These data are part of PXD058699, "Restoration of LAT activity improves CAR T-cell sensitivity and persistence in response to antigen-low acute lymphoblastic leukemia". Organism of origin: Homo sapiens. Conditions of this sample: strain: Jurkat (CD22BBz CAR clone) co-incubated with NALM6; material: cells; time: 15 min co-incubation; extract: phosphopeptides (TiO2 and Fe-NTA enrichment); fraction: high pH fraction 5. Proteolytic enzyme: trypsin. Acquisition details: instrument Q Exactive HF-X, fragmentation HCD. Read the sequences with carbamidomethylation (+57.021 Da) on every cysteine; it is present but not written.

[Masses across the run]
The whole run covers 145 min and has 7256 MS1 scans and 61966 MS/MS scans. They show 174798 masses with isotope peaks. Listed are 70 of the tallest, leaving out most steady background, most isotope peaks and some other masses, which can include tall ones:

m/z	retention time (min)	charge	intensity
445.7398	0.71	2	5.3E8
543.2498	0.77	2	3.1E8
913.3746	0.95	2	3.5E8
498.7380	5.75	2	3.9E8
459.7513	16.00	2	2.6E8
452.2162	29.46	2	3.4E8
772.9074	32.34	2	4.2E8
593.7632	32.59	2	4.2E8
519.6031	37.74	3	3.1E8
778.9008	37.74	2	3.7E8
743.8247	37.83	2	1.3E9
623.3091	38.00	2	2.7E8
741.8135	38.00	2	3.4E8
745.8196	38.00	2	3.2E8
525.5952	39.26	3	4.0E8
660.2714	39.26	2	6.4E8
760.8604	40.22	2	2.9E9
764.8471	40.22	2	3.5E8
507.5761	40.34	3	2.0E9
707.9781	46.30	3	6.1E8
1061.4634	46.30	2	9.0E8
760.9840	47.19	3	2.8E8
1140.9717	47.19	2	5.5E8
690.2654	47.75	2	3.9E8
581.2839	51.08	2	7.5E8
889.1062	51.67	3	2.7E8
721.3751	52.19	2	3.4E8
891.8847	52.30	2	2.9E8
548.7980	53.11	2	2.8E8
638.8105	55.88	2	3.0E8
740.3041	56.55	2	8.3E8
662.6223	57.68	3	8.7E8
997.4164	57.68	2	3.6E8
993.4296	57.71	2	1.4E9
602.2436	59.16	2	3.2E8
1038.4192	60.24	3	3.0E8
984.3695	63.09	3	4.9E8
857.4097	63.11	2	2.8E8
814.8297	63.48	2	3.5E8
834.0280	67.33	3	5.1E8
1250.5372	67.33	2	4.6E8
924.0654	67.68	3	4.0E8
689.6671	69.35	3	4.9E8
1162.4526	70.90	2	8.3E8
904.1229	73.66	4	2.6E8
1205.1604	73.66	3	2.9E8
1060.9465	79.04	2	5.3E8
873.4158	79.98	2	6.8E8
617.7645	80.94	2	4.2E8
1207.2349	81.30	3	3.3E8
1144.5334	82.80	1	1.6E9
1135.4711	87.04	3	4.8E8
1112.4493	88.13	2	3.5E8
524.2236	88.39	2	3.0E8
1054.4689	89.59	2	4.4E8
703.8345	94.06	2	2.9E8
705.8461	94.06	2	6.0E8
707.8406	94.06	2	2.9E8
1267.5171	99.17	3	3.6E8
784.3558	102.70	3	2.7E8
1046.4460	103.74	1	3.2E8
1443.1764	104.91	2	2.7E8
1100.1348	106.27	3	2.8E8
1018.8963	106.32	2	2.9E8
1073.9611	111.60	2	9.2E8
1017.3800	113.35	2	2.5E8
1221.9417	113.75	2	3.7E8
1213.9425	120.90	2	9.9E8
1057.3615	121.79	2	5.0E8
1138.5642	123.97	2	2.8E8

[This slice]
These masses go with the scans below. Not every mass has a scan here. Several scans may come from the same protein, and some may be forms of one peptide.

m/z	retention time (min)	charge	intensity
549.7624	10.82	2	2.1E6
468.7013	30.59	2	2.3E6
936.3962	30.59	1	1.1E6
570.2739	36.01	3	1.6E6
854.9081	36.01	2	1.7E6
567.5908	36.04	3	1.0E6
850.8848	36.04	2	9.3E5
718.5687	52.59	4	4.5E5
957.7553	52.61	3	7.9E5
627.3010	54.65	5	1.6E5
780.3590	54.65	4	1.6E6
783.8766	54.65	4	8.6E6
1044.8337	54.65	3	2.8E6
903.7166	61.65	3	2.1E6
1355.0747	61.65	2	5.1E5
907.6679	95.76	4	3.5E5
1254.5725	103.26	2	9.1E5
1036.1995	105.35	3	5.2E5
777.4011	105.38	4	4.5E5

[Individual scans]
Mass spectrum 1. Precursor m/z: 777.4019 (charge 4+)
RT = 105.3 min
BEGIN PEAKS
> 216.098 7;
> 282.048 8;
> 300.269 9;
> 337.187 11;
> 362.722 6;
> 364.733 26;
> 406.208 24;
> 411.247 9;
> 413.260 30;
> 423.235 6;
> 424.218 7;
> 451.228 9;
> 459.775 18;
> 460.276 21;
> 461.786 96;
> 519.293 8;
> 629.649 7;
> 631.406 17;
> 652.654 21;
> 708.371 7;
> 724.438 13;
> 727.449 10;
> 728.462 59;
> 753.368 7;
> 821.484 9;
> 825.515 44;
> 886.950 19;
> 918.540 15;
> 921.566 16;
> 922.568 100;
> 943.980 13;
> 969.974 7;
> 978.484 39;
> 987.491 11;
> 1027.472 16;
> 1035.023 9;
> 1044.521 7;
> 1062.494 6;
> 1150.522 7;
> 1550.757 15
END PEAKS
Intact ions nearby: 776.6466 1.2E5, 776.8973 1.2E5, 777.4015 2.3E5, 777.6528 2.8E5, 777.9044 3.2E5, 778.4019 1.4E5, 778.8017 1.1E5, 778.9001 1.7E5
Peak labels: b2 282.048 | internal-PPAA 337.187 | y8^2 364.733 | y9^2 413.260 | internal-PPAAS 424.218 | b5-H3PO4 451.228 | y10^2 461.786 | internal-PPPGLG 519.293 | y7 631.406 | b8-H3PO4 708.371 | y8 728.462 | y9 825.515 | y10 922.568 | b20-H3PO4^2 943.980 | b21-H3PO4^2 987.491 | b21-H2O^2 1027.472 | b16-H3PO4 1550.757
ID: NS(ph)PGLGSLVSPHGPHMPPAASIPPPPGLGGVK(+4)
Probability correct: 75%
Other contenders: NSPGLGSLVS(ph)PHGPHMPPAASIPPPPGLGGVK(+4), 10%

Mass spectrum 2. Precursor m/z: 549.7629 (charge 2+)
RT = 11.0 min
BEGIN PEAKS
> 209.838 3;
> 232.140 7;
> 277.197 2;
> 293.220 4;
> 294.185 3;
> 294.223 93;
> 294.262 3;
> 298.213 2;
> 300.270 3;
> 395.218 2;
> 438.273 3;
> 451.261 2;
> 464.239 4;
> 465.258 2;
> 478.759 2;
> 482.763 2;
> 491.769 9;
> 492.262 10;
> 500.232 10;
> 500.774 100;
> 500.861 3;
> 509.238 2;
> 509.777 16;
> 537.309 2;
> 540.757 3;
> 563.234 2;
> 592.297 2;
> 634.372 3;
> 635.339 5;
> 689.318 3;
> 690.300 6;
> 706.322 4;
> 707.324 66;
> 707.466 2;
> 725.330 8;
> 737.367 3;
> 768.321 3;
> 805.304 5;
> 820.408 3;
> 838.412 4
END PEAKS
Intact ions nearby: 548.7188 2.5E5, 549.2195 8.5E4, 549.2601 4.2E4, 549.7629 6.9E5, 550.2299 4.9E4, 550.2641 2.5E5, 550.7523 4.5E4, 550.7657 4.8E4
Peak labels: y2-NH3 277.197 | y2 294.223 | b3 395.218 | b4-H3PO4 464.239 | precursor-H3PO4^2 500.774 | y4 537.309 | precursor-H2O^2 540.757 | b5-H3PO4 592.297 | b6-H3PO4 707.324 | y6-H3PO4 737.367 | b6 805.304 | b7-H3PO4 820.408 | y7-H3PO4 838.412
ID: R(+6)TMS(ph)QDLR(+6)
Probability correct: 98%

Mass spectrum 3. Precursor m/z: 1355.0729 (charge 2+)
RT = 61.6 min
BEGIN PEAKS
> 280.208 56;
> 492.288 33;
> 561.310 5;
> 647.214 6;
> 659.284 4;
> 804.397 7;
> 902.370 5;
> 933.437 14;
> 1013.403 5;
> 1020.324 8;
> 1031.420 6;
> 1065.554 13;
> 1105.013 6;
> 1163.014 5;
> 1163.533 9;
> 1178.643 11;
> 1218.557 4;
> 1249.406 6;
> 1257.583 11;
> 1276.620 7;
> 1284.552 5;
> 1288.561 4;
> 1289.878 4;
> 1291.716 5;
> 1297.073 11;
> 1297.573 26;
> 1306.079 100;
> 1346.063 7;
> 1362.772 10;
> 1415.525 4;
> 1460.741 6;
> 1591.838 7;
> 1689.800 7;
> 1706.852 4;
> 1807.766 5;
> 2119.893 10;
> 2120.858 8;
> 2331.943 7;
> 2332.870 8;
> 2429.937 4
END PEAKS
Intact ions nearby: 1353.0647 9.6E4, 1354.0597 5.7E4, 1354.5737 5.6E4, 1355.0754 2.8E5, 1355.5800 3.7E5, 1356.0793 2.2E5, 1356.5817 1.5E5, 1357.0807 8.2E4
Peak labels: y2 280.208 | y4 492.288 | y5-H3PO4 561.310 | b6 647.214 | y5 659.284 | y7-H3PO4 804.397 | y7 902.370 | y8-H3PO4 933.437 | y8-H2O 1013.403 | b9 1020.324 | y8 1031.420 | y9-H3PO4 1065.554 | y19-H3PO4^2 1105.013 | y9 1163.533 | y10-H3PO4 1178.643 | b11 1249.406 | y10 1276.620 | y11-H3PO4 1291.716 | precursor-H3PO4^2 1306.079 | precursor-H2O^2 1346.063 | y12-H3PO4 1362.772 | b13-H2O 1415.525 | y12 1460.741 | y14-H3PO4 1591.838 | y14 1689.800 | y15-H3PO4 1706.852 | b16 1807.766 | b19-H3PO4 2119.893 | b21-H3PO4 2331.943 | b21 2429.937
ID: TGEDEDEEDNDALLK(+4)ENES(ph)PDVR(+6)
Probability correct: 99%

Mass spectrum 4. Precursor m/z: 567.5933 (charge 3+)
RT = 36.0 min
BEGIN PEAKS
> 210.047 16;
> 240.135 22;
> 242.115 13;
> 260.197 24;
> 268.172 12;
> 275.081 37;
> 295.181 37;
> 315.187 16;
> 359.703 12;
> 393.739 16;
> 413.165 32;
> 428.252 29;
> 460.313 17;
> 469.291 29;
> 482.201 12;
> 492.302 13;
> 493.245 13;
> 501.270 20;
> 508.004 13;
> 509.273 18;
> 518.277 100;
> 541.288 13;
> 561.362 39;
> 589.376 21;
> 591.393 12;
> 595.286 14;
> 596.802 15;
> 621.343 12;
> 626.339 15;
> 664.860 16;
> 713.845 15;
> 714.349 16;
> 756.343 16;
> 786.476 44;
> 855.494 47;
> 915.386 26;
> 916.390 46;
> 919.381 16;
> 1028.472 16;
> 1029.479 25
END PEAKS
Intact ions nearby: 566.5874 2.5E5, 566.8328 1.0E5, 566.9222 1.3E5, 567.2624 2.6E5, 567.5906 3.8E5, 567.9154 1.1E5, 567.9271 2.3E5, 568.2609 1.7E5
Peak labels: y2 260.197 | b2 275.081 | y7^2 393.739 | y8-H3PO4^2 428.252 | y4 460.313 | y9-H3PO4^2 492.302 | y9^2 541.288 | y5 561.362 | y10-H2O^2 596.802 | y11-H3PO4^2 621.343 | y12-H3PO4^2 664.860 | y12^2 713.845 | y12^2 iso1 714.349 | y7 786.476 | y8-H3PO4 855.494
ID: NCSEEKS(ph)PQTSILK
Probability correct: 99%

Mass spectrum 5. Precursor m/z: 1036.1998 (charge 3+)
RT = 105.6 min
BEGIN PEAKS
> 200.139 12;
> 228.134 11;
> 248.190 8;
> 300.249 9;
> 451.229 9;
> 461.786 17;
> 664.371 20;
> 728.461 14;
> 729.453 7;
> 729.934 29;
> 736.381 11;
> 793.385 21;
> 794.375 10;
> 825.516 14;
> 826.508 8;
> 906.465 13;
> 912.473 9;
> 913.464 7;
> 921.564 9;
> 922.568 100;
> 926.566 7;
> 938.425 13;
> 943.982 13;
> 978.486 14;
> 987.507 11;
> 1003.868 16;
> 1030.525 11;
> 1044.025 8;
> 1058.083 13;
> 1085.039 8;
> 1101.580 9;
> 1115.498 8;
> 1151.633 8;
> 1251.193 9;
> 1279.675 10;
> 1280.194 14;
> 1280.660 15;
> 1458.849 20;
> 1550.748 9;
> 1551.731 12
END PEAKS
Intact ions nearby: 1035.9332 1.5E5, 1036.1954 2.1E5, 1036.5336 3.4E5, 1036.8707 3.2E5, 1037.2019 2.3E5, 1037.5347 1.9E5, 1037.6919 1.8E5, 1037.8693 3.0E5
Peak labels: internal-GLG 228.134 | b5-H3PO4 451.229 | y10^2 461.786 | y8 728.461 | y16^2 729.934 | y9 825.516 | y10 922.568 | b20-H3PO4^2 943.982 | precursor-NH3^3 1030.525 | b22-H3PO4^2 1044.025 | y22^2 1058.083 | y23^2 1101.580 | y26^2 1251.193 | y27^2 1279.675 | y16 1458.849 | b16-H3PO4 1550.748
ID: NS(ph)PGLGSLVSPHGPHMPPAASIPPPPGLGGVK(+4)
Probability correct: 85%

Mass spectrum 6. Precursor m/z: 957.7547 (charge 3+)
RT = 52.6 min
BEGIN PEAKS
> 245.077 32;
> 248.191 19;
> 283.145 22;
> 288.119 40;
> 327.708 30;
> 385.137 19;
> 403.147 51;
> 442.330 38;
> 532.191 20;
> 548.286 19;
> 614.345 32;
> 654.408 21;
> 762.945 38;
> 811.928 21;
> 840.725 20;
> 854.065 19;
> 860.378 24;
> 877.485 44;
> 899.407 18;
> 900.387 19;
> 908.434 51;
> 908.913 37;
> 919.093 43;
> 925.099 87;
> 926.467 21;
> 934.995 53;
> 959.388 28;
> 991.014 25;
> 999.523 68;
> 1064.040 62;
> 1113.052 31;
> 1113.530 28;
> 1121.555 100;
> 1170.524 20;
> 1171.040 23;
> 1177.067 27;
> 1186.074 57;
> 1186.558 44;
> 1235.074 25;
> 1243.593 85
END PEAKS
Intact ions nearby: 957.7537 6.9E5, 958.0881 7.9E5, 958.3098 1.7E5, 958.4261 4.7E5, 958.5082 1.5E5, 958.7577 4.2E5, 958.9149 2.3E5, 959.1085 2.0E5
Peak labels: internal-ED 245.077 | b3 288.119 | y5^2 327.708 | b4-H2O 385.137 | b4 403.147 | y3 442.330 | b5 532.191 | y9-H3PO4^2 548.286 | y10-H3PO4^2 614.345 | y5 654.408 | y13-H3PO4^2 762.945 | y13^2 811.928 | y15-H3PO4^2 877.485 | precursor-H3PO4^3 925.099 | y15^2 926.467 | y16-H3PO4^2 934.995 | y17-H3PO4^2 999.523 | y18-H3PO4^2 1064.040 | y19-H3PO4^2 1121.555 | y19^2 1170.524 | y20-H3PO4^2 1186.074 | y20^2 1235.074 | y21-H3PO4^2 1243.593
ID: TGEDEDEEDNDALLK(+4)ENES(ph)PDVR(+6)R(+6)
Probability correct: 99%

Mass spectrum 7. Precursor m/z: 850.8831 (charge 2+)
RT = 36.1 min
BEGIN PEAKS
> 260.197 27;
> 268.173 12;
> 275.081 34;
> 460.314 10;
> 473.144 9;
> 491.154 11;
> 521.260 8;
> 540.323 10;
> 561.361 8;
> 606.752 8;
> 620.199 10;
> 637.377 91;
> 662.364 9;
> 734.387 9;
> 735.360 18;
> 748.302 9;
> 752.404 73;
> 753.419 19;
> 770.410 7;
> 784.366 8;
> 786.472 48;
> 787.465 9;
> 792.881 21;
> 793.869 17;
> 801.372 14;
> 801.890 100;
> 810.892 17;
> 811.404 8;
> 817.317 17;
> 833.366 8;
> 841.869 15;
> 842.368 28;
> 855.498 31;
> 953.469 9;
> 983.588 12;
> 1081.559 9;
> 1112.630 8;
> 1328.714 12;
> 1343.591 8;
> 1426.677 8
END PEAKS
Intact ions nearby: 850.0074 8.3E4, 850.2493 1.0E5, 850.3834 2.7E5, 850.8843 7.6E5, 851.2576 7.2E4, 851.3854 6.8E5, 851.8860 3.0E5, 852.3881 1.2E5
The same neutral mass as scan 4, at another charge and at about the same time. The peaks in common include scan 4's b2, y2, y4, y5 and y7.
Peak labels: y2 260.197 | b2 275.081 | y4 460.314 | b4-H2O 473.144 | b4 491.154 | y5 561.361 | b5 620.199 | b6 748.302 | y7 786.472 | y13^2 793.869 | precursor-H3PO4^2 801.890 | b7-H3PO4 817.317 | precursor-H2O^2 841.869 | precursor-NH3^2 842.368 | y8-H3PO4 855.498 | y8 953.469 | y9-H3PO4 983.588 | y9 1081.559 | y10-H3PO4 1112.630 | y12-H3PO4 1328.714 | b12-H3PO4 1343.591 | y12 1426.677
ID: NCSEEKS(ph)PQTSILK
Probability correct: 99%

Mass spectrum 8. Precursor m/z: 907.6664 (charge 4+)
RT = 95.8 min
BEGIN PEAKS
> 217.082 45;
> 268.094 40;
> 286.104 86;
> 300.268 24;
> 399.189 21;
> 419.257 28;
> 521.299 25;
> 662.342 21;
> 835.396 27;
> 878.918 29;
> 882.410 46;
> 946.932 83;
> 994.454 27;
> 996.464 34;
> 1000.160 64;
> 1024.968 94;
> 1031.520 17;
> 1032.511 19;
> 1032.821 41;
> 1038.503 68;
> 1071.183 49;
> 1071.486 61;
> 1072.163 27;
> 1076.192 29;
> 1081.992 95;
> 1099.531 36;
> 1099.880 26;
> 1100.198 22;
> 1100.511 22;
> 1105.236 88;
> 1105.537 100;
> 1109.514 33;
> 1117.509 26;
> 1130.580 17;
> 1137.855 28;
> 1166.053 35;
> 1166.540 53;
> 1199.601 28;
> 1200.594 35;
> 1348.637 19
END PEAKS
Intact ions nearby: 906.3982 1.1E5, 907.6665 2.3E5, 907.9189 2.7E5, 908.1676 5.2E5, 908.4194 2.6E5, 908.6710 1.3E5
Peak labels: b2 217.082 | b3-H2O 286.104 | b4-H2O 399.189 | y5 521.299 | b7 835.396 | y32^4 878.918 | y16^2 882.410 | y17^2 946.932 | y18^2 996.464 | y19^2 1024.968 | b9 1031.520 | y28^3 1032.821 | y20^2 1081.992 | y21^2 1117.509 | b10 1130.580 | y31^3 1137.855 | y22^2 1166.053 | b11-H3PO4 1199.601
ID: DTSLDFRPVVS(ph)PANGVEGVRVDQDDDQDSSSLK
Probability correct: 90%

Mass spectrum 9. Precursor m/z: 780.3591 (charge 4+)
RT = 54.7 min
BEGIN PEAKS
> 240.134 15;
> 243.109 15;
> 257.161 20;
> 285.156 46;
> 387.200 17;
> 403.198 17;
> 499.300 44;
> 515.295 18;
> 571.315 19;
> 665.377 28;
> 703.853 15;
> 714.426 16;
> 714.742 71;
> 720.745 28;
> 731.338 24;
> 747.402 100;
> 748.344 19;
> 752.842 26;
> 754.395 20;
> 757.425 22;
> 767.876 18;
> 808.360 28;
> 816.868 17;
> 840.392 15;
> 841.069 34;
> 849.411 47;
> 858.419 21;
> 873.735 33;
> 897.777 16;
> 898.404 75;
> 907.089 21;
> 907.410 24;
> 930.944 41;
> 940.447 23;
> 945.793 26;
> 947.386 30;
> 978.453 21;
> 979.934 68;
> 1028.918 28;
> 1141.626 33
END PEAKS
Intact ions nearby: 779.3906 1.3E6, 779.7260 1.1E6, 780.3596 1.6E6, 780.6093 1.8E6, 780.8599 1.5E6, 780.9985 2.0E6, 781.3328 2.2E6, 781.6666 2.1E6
Peak labels: b3 243.109 | y3 387.200 | y4 515.295 | y10^2 571.315 | y14-H3PO4^2 754.395 | y6 757.425 | y15-H2O^2 858.419 | y23^3 873.735 | y27^3 978.453 | y10 1141.626
ID: NAGSAVTMSDEHANKPAES(ph)PTSVLEKPDR
Probability correct: 80%
Other contenders: NAGS(ph)AVTMSDEHANKPAESPTSVLEKPDR, 5%

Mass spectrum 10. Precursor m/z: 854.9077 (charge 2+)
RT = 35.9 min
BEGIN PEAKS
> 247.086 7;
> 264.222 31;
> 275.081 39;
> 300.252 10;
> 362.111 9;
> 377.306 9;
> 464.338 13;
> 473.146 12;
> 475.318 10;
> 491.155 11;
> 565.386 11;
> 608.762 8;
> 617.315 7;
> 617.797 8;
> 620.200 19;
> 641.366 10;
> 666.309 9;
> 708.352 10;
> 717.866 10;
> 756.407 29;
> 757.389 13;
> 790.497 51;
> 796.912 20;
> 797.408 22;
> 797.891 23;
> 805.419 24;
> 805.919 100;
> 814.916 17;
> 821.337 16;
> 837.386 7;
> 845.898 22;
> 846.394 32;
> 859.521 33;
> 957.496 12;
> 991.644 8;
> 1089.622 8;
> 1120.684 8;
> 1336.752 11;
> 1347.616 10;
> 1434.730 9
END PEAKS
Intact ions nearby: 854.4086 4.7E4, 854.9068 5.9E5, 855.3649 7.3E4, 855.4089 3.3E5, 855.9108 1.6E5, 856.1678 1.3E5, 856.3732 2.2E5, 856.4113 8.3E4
Against scan 7, the neutral mass is about 8.05 Da heavier. The peaks in common include scan 7's b2, b4 and b5. Shifted by that mass, divided by the ion's charge: scan 7's y9 to 1089.622, y12 to 1434.730, y13^2 to 797.891.
Peak labels: a2 247.086 | y2 264.222 | b2 275.081 | b3 362.111 | y3 377.306 | y4 464.338 | b4-H2O 473.146 | b4 491.155 | y5 565.386 | b5 620.200 | y12^2 717.866 | y7 790.497 | y13^2 797.891 | precursor-H3PO4^2 805.919 | b7-H3PO4 821.337 | precursor-H2O^2 845.898 | precursor-NH3^2 846.394 | y8-H3PO4 859.521 | y8 957.496 | y9-H3PO4 991.644 | y9 1089.622 | y10-H3PO4 1120.684 | y12-H3PO4 1336.752 | b12-H3PO4 1347.616 | y12 1434.730
ID: NCSEEK(+4)S(ph)PQTSILK(+4)
Probability correct: 99%

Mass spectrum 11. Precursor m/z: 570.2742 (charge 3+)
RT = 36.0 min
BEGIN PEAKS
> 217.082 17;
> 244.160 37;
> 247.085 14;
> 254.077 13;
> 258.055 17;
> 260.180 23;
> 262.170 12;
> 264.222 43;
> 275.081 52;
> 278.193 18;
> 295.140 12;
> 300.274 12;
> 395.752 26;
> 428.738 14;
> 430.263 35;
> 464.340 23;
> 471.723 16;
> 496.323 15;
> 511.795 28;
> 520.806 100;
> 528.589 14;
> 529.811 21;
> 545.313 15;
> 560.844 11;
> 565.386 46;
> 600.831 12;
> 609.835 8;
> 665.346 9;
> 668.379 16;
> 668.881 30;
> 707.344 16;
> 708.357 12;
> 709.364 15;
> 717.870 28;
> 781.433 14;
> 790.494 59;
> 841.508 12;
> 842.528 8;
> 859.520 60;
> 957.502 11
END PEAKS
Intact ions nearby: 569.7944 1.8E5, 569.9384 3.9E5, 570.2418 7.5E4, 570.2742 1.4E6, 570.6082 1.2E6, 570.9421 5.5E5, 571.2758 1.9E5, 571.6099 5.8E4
The same neutral mass as scan 10, in a different charge state and at about the same time. Shared peaks include that scan's b2, y2, y4, y5, y7, y8 and y12^2.
Peak labels: internal-SE 217.082 | internal-EK(+4)-H2O 244.160 | a2 247.085 | b2-NH3 258.055 | internal-EK(+4) 262.170 | y2 264.222 | b2 275.081 | y7^2 395.752 | y8-H3PO4^2 430.263 | y4 464.340 | y9-H3PO4^2 496.323 | y9^2 545.313 | y10-H3PO4^2 560.844 | y5 565.386 | y10-H2O^2 600.831 | y10^2 609.835 | y11-H2O^2 665.346 | y12-H3PO4^2 668.881 | y12-NH3^2 709.364 | y12^2 717.870 | y7 790.494 | y8-H3PO4 859.520 | y8 957.502
ID: NCSEEK(+4)S(ph)PQTSILK(+4)
Probability correct: 99%

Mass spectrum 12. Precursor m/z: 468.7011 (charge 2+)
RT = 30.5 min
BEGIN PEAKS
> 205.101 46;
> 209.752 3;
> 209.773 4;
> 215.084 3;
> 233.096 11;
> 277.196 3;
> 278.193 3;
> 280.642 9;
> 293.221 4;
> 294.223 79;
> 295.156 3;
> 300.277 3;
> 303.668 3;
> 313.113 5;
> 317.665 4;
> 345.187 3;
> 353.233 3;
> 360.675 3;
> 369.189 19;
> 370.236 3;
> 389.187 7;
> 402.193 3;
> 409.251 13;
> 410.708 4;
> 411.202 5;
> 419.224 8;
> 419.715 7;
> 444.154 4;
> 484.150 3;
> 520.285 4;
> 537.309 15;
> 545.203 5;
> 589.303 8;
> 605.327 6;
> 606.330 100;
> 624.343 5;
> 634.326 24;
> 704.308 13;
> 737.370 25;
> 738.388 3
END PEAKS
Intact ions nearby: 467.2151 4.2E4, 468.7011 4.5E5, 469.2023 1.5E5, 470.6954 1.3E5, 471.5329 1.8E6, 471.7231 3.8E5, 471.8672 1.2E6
Against scan 2, this peptide measures about 162.12 Da lighter. Recurring here: that scan's y2 and y4. Moved by the same mass: scan 2's b3 to 233.096 (b2 here).
Peak labels: a2 205.101 | b2-H2O 215.084 | b2 233.096 | y2-NH3 277.196 | y2 294.223 | y5-H3PO4^2 303.668 | y6-H3PO4^2 369.189 | y3 409.251 | precursor-H3PO4^2 419.715 | y4-NH3 520.285 | y4 537.309 | b5-H3PO4 545.203 | y5-H3PO4 606.330 | y5 704.308 | y6-H3PO4 737.370
ID: TMS(ph)QDLR(+6)
Probability correct: 99%

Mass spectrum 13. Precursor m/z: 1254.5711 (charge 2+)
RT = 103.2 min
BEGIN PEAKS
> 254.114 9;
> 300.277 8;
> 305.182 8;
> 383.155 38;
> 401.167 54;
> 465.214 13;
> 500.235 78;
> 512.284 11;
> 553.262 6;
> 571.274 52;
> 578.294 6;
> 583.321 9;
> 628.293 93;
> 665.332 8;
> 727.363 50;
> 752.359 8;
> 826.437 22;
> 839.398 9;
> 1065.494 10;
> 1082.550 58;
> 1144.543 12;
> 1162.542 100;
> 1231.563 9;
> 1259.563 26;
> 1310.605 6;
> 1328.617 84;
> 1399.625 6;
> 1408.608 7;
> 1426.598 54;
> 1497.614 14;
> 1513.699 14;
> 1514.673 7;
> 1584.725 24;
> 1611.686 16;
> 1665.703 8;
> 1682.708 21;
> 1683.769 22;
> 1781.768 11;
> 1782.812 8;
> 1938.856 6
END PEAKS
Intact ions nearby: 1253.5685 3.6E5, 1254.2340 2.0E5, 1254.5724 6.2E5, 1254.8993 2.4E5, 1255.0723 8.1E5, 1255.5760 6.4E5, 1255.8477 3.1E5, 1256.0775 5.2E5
Peak labels: b3-H2O 254.114 | y3 305.182 | b4-H2O 383.155 | b4 401.167 | y4 465.214 | b5 500.235 | b6-H2O 553.262 | b6 571.274 | y5 578.294 | b7 628.293 | y6 665.332 | b8 727.363 | y7 752.359 | b9 826.437 | y8 839.398 | y10 1065.494 | b12 1082.550 | y11-H2O 1144.543 | y11 1162.542 | y12-H3PO4 1231.563 | y13-H3PO4 1328.617 | y13 1426.598 | y14 1497.614 | y15-H3PO4 1513.699 | y16-H3PO4 1584.725 | y15 1611.686 | y16-NH3 1665.703 | y16 1682.708 | y17 1781.768
ID: (ac)-AASEVAGVVANAPS(ph)PPESSSLCASK
Probability correct: 99%

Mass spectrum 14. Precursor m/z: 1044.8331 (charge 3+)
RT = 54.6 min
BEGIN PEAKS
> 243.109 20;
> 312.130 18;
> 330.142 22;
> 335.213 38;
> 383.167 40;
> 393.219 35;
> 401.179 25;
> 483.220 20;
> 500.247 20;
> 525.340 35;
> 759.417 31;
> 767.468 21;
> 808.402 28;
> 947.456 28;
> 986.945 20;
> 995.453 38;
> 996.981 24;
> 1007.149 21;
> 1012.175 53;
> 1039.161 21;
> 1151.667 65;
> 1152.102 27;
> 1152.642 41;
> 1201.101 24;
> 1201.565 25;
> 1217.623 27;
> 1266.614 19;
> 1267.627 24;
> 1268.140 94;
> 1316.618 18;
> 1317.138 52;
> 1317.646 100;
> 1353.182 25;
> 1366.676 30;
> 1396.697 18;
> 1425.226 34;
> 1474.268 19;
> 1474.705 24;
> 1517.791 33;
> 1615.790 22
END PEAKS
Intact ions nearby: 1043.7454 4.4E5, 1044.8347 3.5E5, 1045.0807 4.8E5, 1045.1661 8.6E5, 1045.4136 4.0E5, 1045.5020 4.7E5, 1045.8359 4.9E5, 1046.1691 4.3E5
Peak labels: b3 243.109 | b4-H2O 312.130 | b4 330.142 | b5-H2O 383.167 | y3 393.219 | b5 401.179 | b6-NH3 483.220 | b6 500.247 | y4 525.340 | y14-H3PO4^2 759.417 | y6 767.468 | y14^2 808.402 | precursor-H3PO4^3 1012.175 | precursor-NH3^3 1039.161 | y10 1151.667 | y21-H3PO4^2 1152.102 | y21^2 1201.101 | y22-H3PO4^2 1217.623 | y22^2 1266.614 | y23-H3PO4^2 1268.140 | y23^2 1317.138 | y23^2 iso1 1317.646 | y25-H3PO4^2 1353.182 | y24^2 1366.676 | y26-H3PO4^2 1396.697 | y27-H3PO4^2 1425.226 | y14 1615.790
ID: NAGSAVTMSDEHANK(+4)PAES(ph)PTSVLEK(+4)PDR(+6)
Probability correct: 90%

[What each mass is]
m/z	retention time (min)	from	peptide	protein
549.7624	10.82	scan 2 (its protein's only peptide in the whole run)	R(+6)TMS(ph)QDLR(+6)	ARHGAP25 (rests on one peptide)
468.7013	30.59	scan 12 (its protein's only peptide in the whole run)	TMS(ph)QDLR(+6)	ARHGAP25 (rests on one peptide)
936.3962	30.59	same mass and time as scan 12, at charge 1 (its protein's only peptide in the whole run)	TMS(ph)QDLR(+6)	ARHGAP25 (rests on one peptide)
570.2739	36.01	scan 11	NCSEEK(+4)S(ph)PQTSILK(+4)	RNF214
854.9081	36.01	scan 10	NCSEEK(+4)S(ph)PQTSILK(+4)	RNF214
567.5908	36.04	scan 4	NCSEEKS(ph)PQTSILK	RNF214
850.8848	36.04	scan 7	NCSEEKS(ph)PQTSILK	RNF214
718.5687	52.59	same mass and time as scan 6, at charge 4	TGEDEDEEDNDALLK(+4)ENES(ph)PDVR(+6)R(+6)	THOC1
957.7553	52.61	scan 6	TGEDEDEEDNDALLK(+4)ENES(ph)PDVR(+6)R(+6)	THOC1
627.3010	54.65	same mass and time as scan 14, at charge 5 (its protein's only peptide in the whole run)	NAGSAVTMSDEHANK(+4)PAES(ph)PTSVLEK(+4)PDR(+6)	ZNF407 (rests on one peptide)
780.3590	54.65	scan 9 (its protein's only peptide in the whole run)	NAGSAVTMSDEHANKPAES(ph)PTSVLEKPDR (site uncertain)	ZNF407 (rests on one peptide)
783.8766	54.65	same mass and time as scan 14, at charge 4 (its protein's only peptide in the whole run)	NAGSAVTMSDEHANK(+4)PAES(ph)PTSVLEK(+4)PDR(+6)	ZNF407 (rests on one peptide)
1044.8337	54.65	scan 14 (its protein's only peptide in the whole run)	NAGSAVTMSDEHANK(+4)PAES(ph)PTSVLEK(+4)PDR(+6)	ZNF407 (rests on one peptide)
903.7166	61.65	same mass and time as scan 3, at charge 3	TGEDEDEEDNDALLK(+4)ENES(ph)PDVR(+6)	THOC1
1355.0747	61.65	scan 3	TGEDEDEEDNDALLK(+4)ENES(ph)PDVR(+6)	THOC1
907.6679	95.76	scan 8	DTSLDFRPVVS(ph)PANGVEGVRVDQDDDQDSSSLK	RNF214
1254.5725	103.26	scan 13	(ac)-AASEVAGVVANAPS(ph)PPESSSLCASK	RNF214
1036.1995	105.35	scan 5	NS(ph)PGLGSLVSPHGPHMPPAASIPPPPGLGGVK(+4)	RNF214
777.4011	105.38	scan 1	NS(ph)PGLGSLVSPHGPHMPPAASIPPPPGLGGVK(+4) (site uncertain)	RNF214

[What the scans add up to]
- Scans 1, 4, 5, 7, 8, 10, 11 and 13: 4 peptides of RING finger protein 214 (RNF214, Q8ND24). These scans cover residues 2-26, 148-161, 166-198 and 510-541 of its 703 residues.
- Scans 2 and 12: 2 peptides of Rho GTPase-activating protein 25 (ARHGAP25, P42331). These scans cover residues 484-491 of its 645 residues.
- Scans 3 and 6: 2 peptides of THO complex subunit 1 (THOC1, Q96FV9). These scans cover residues 542-565 of its 657 residues.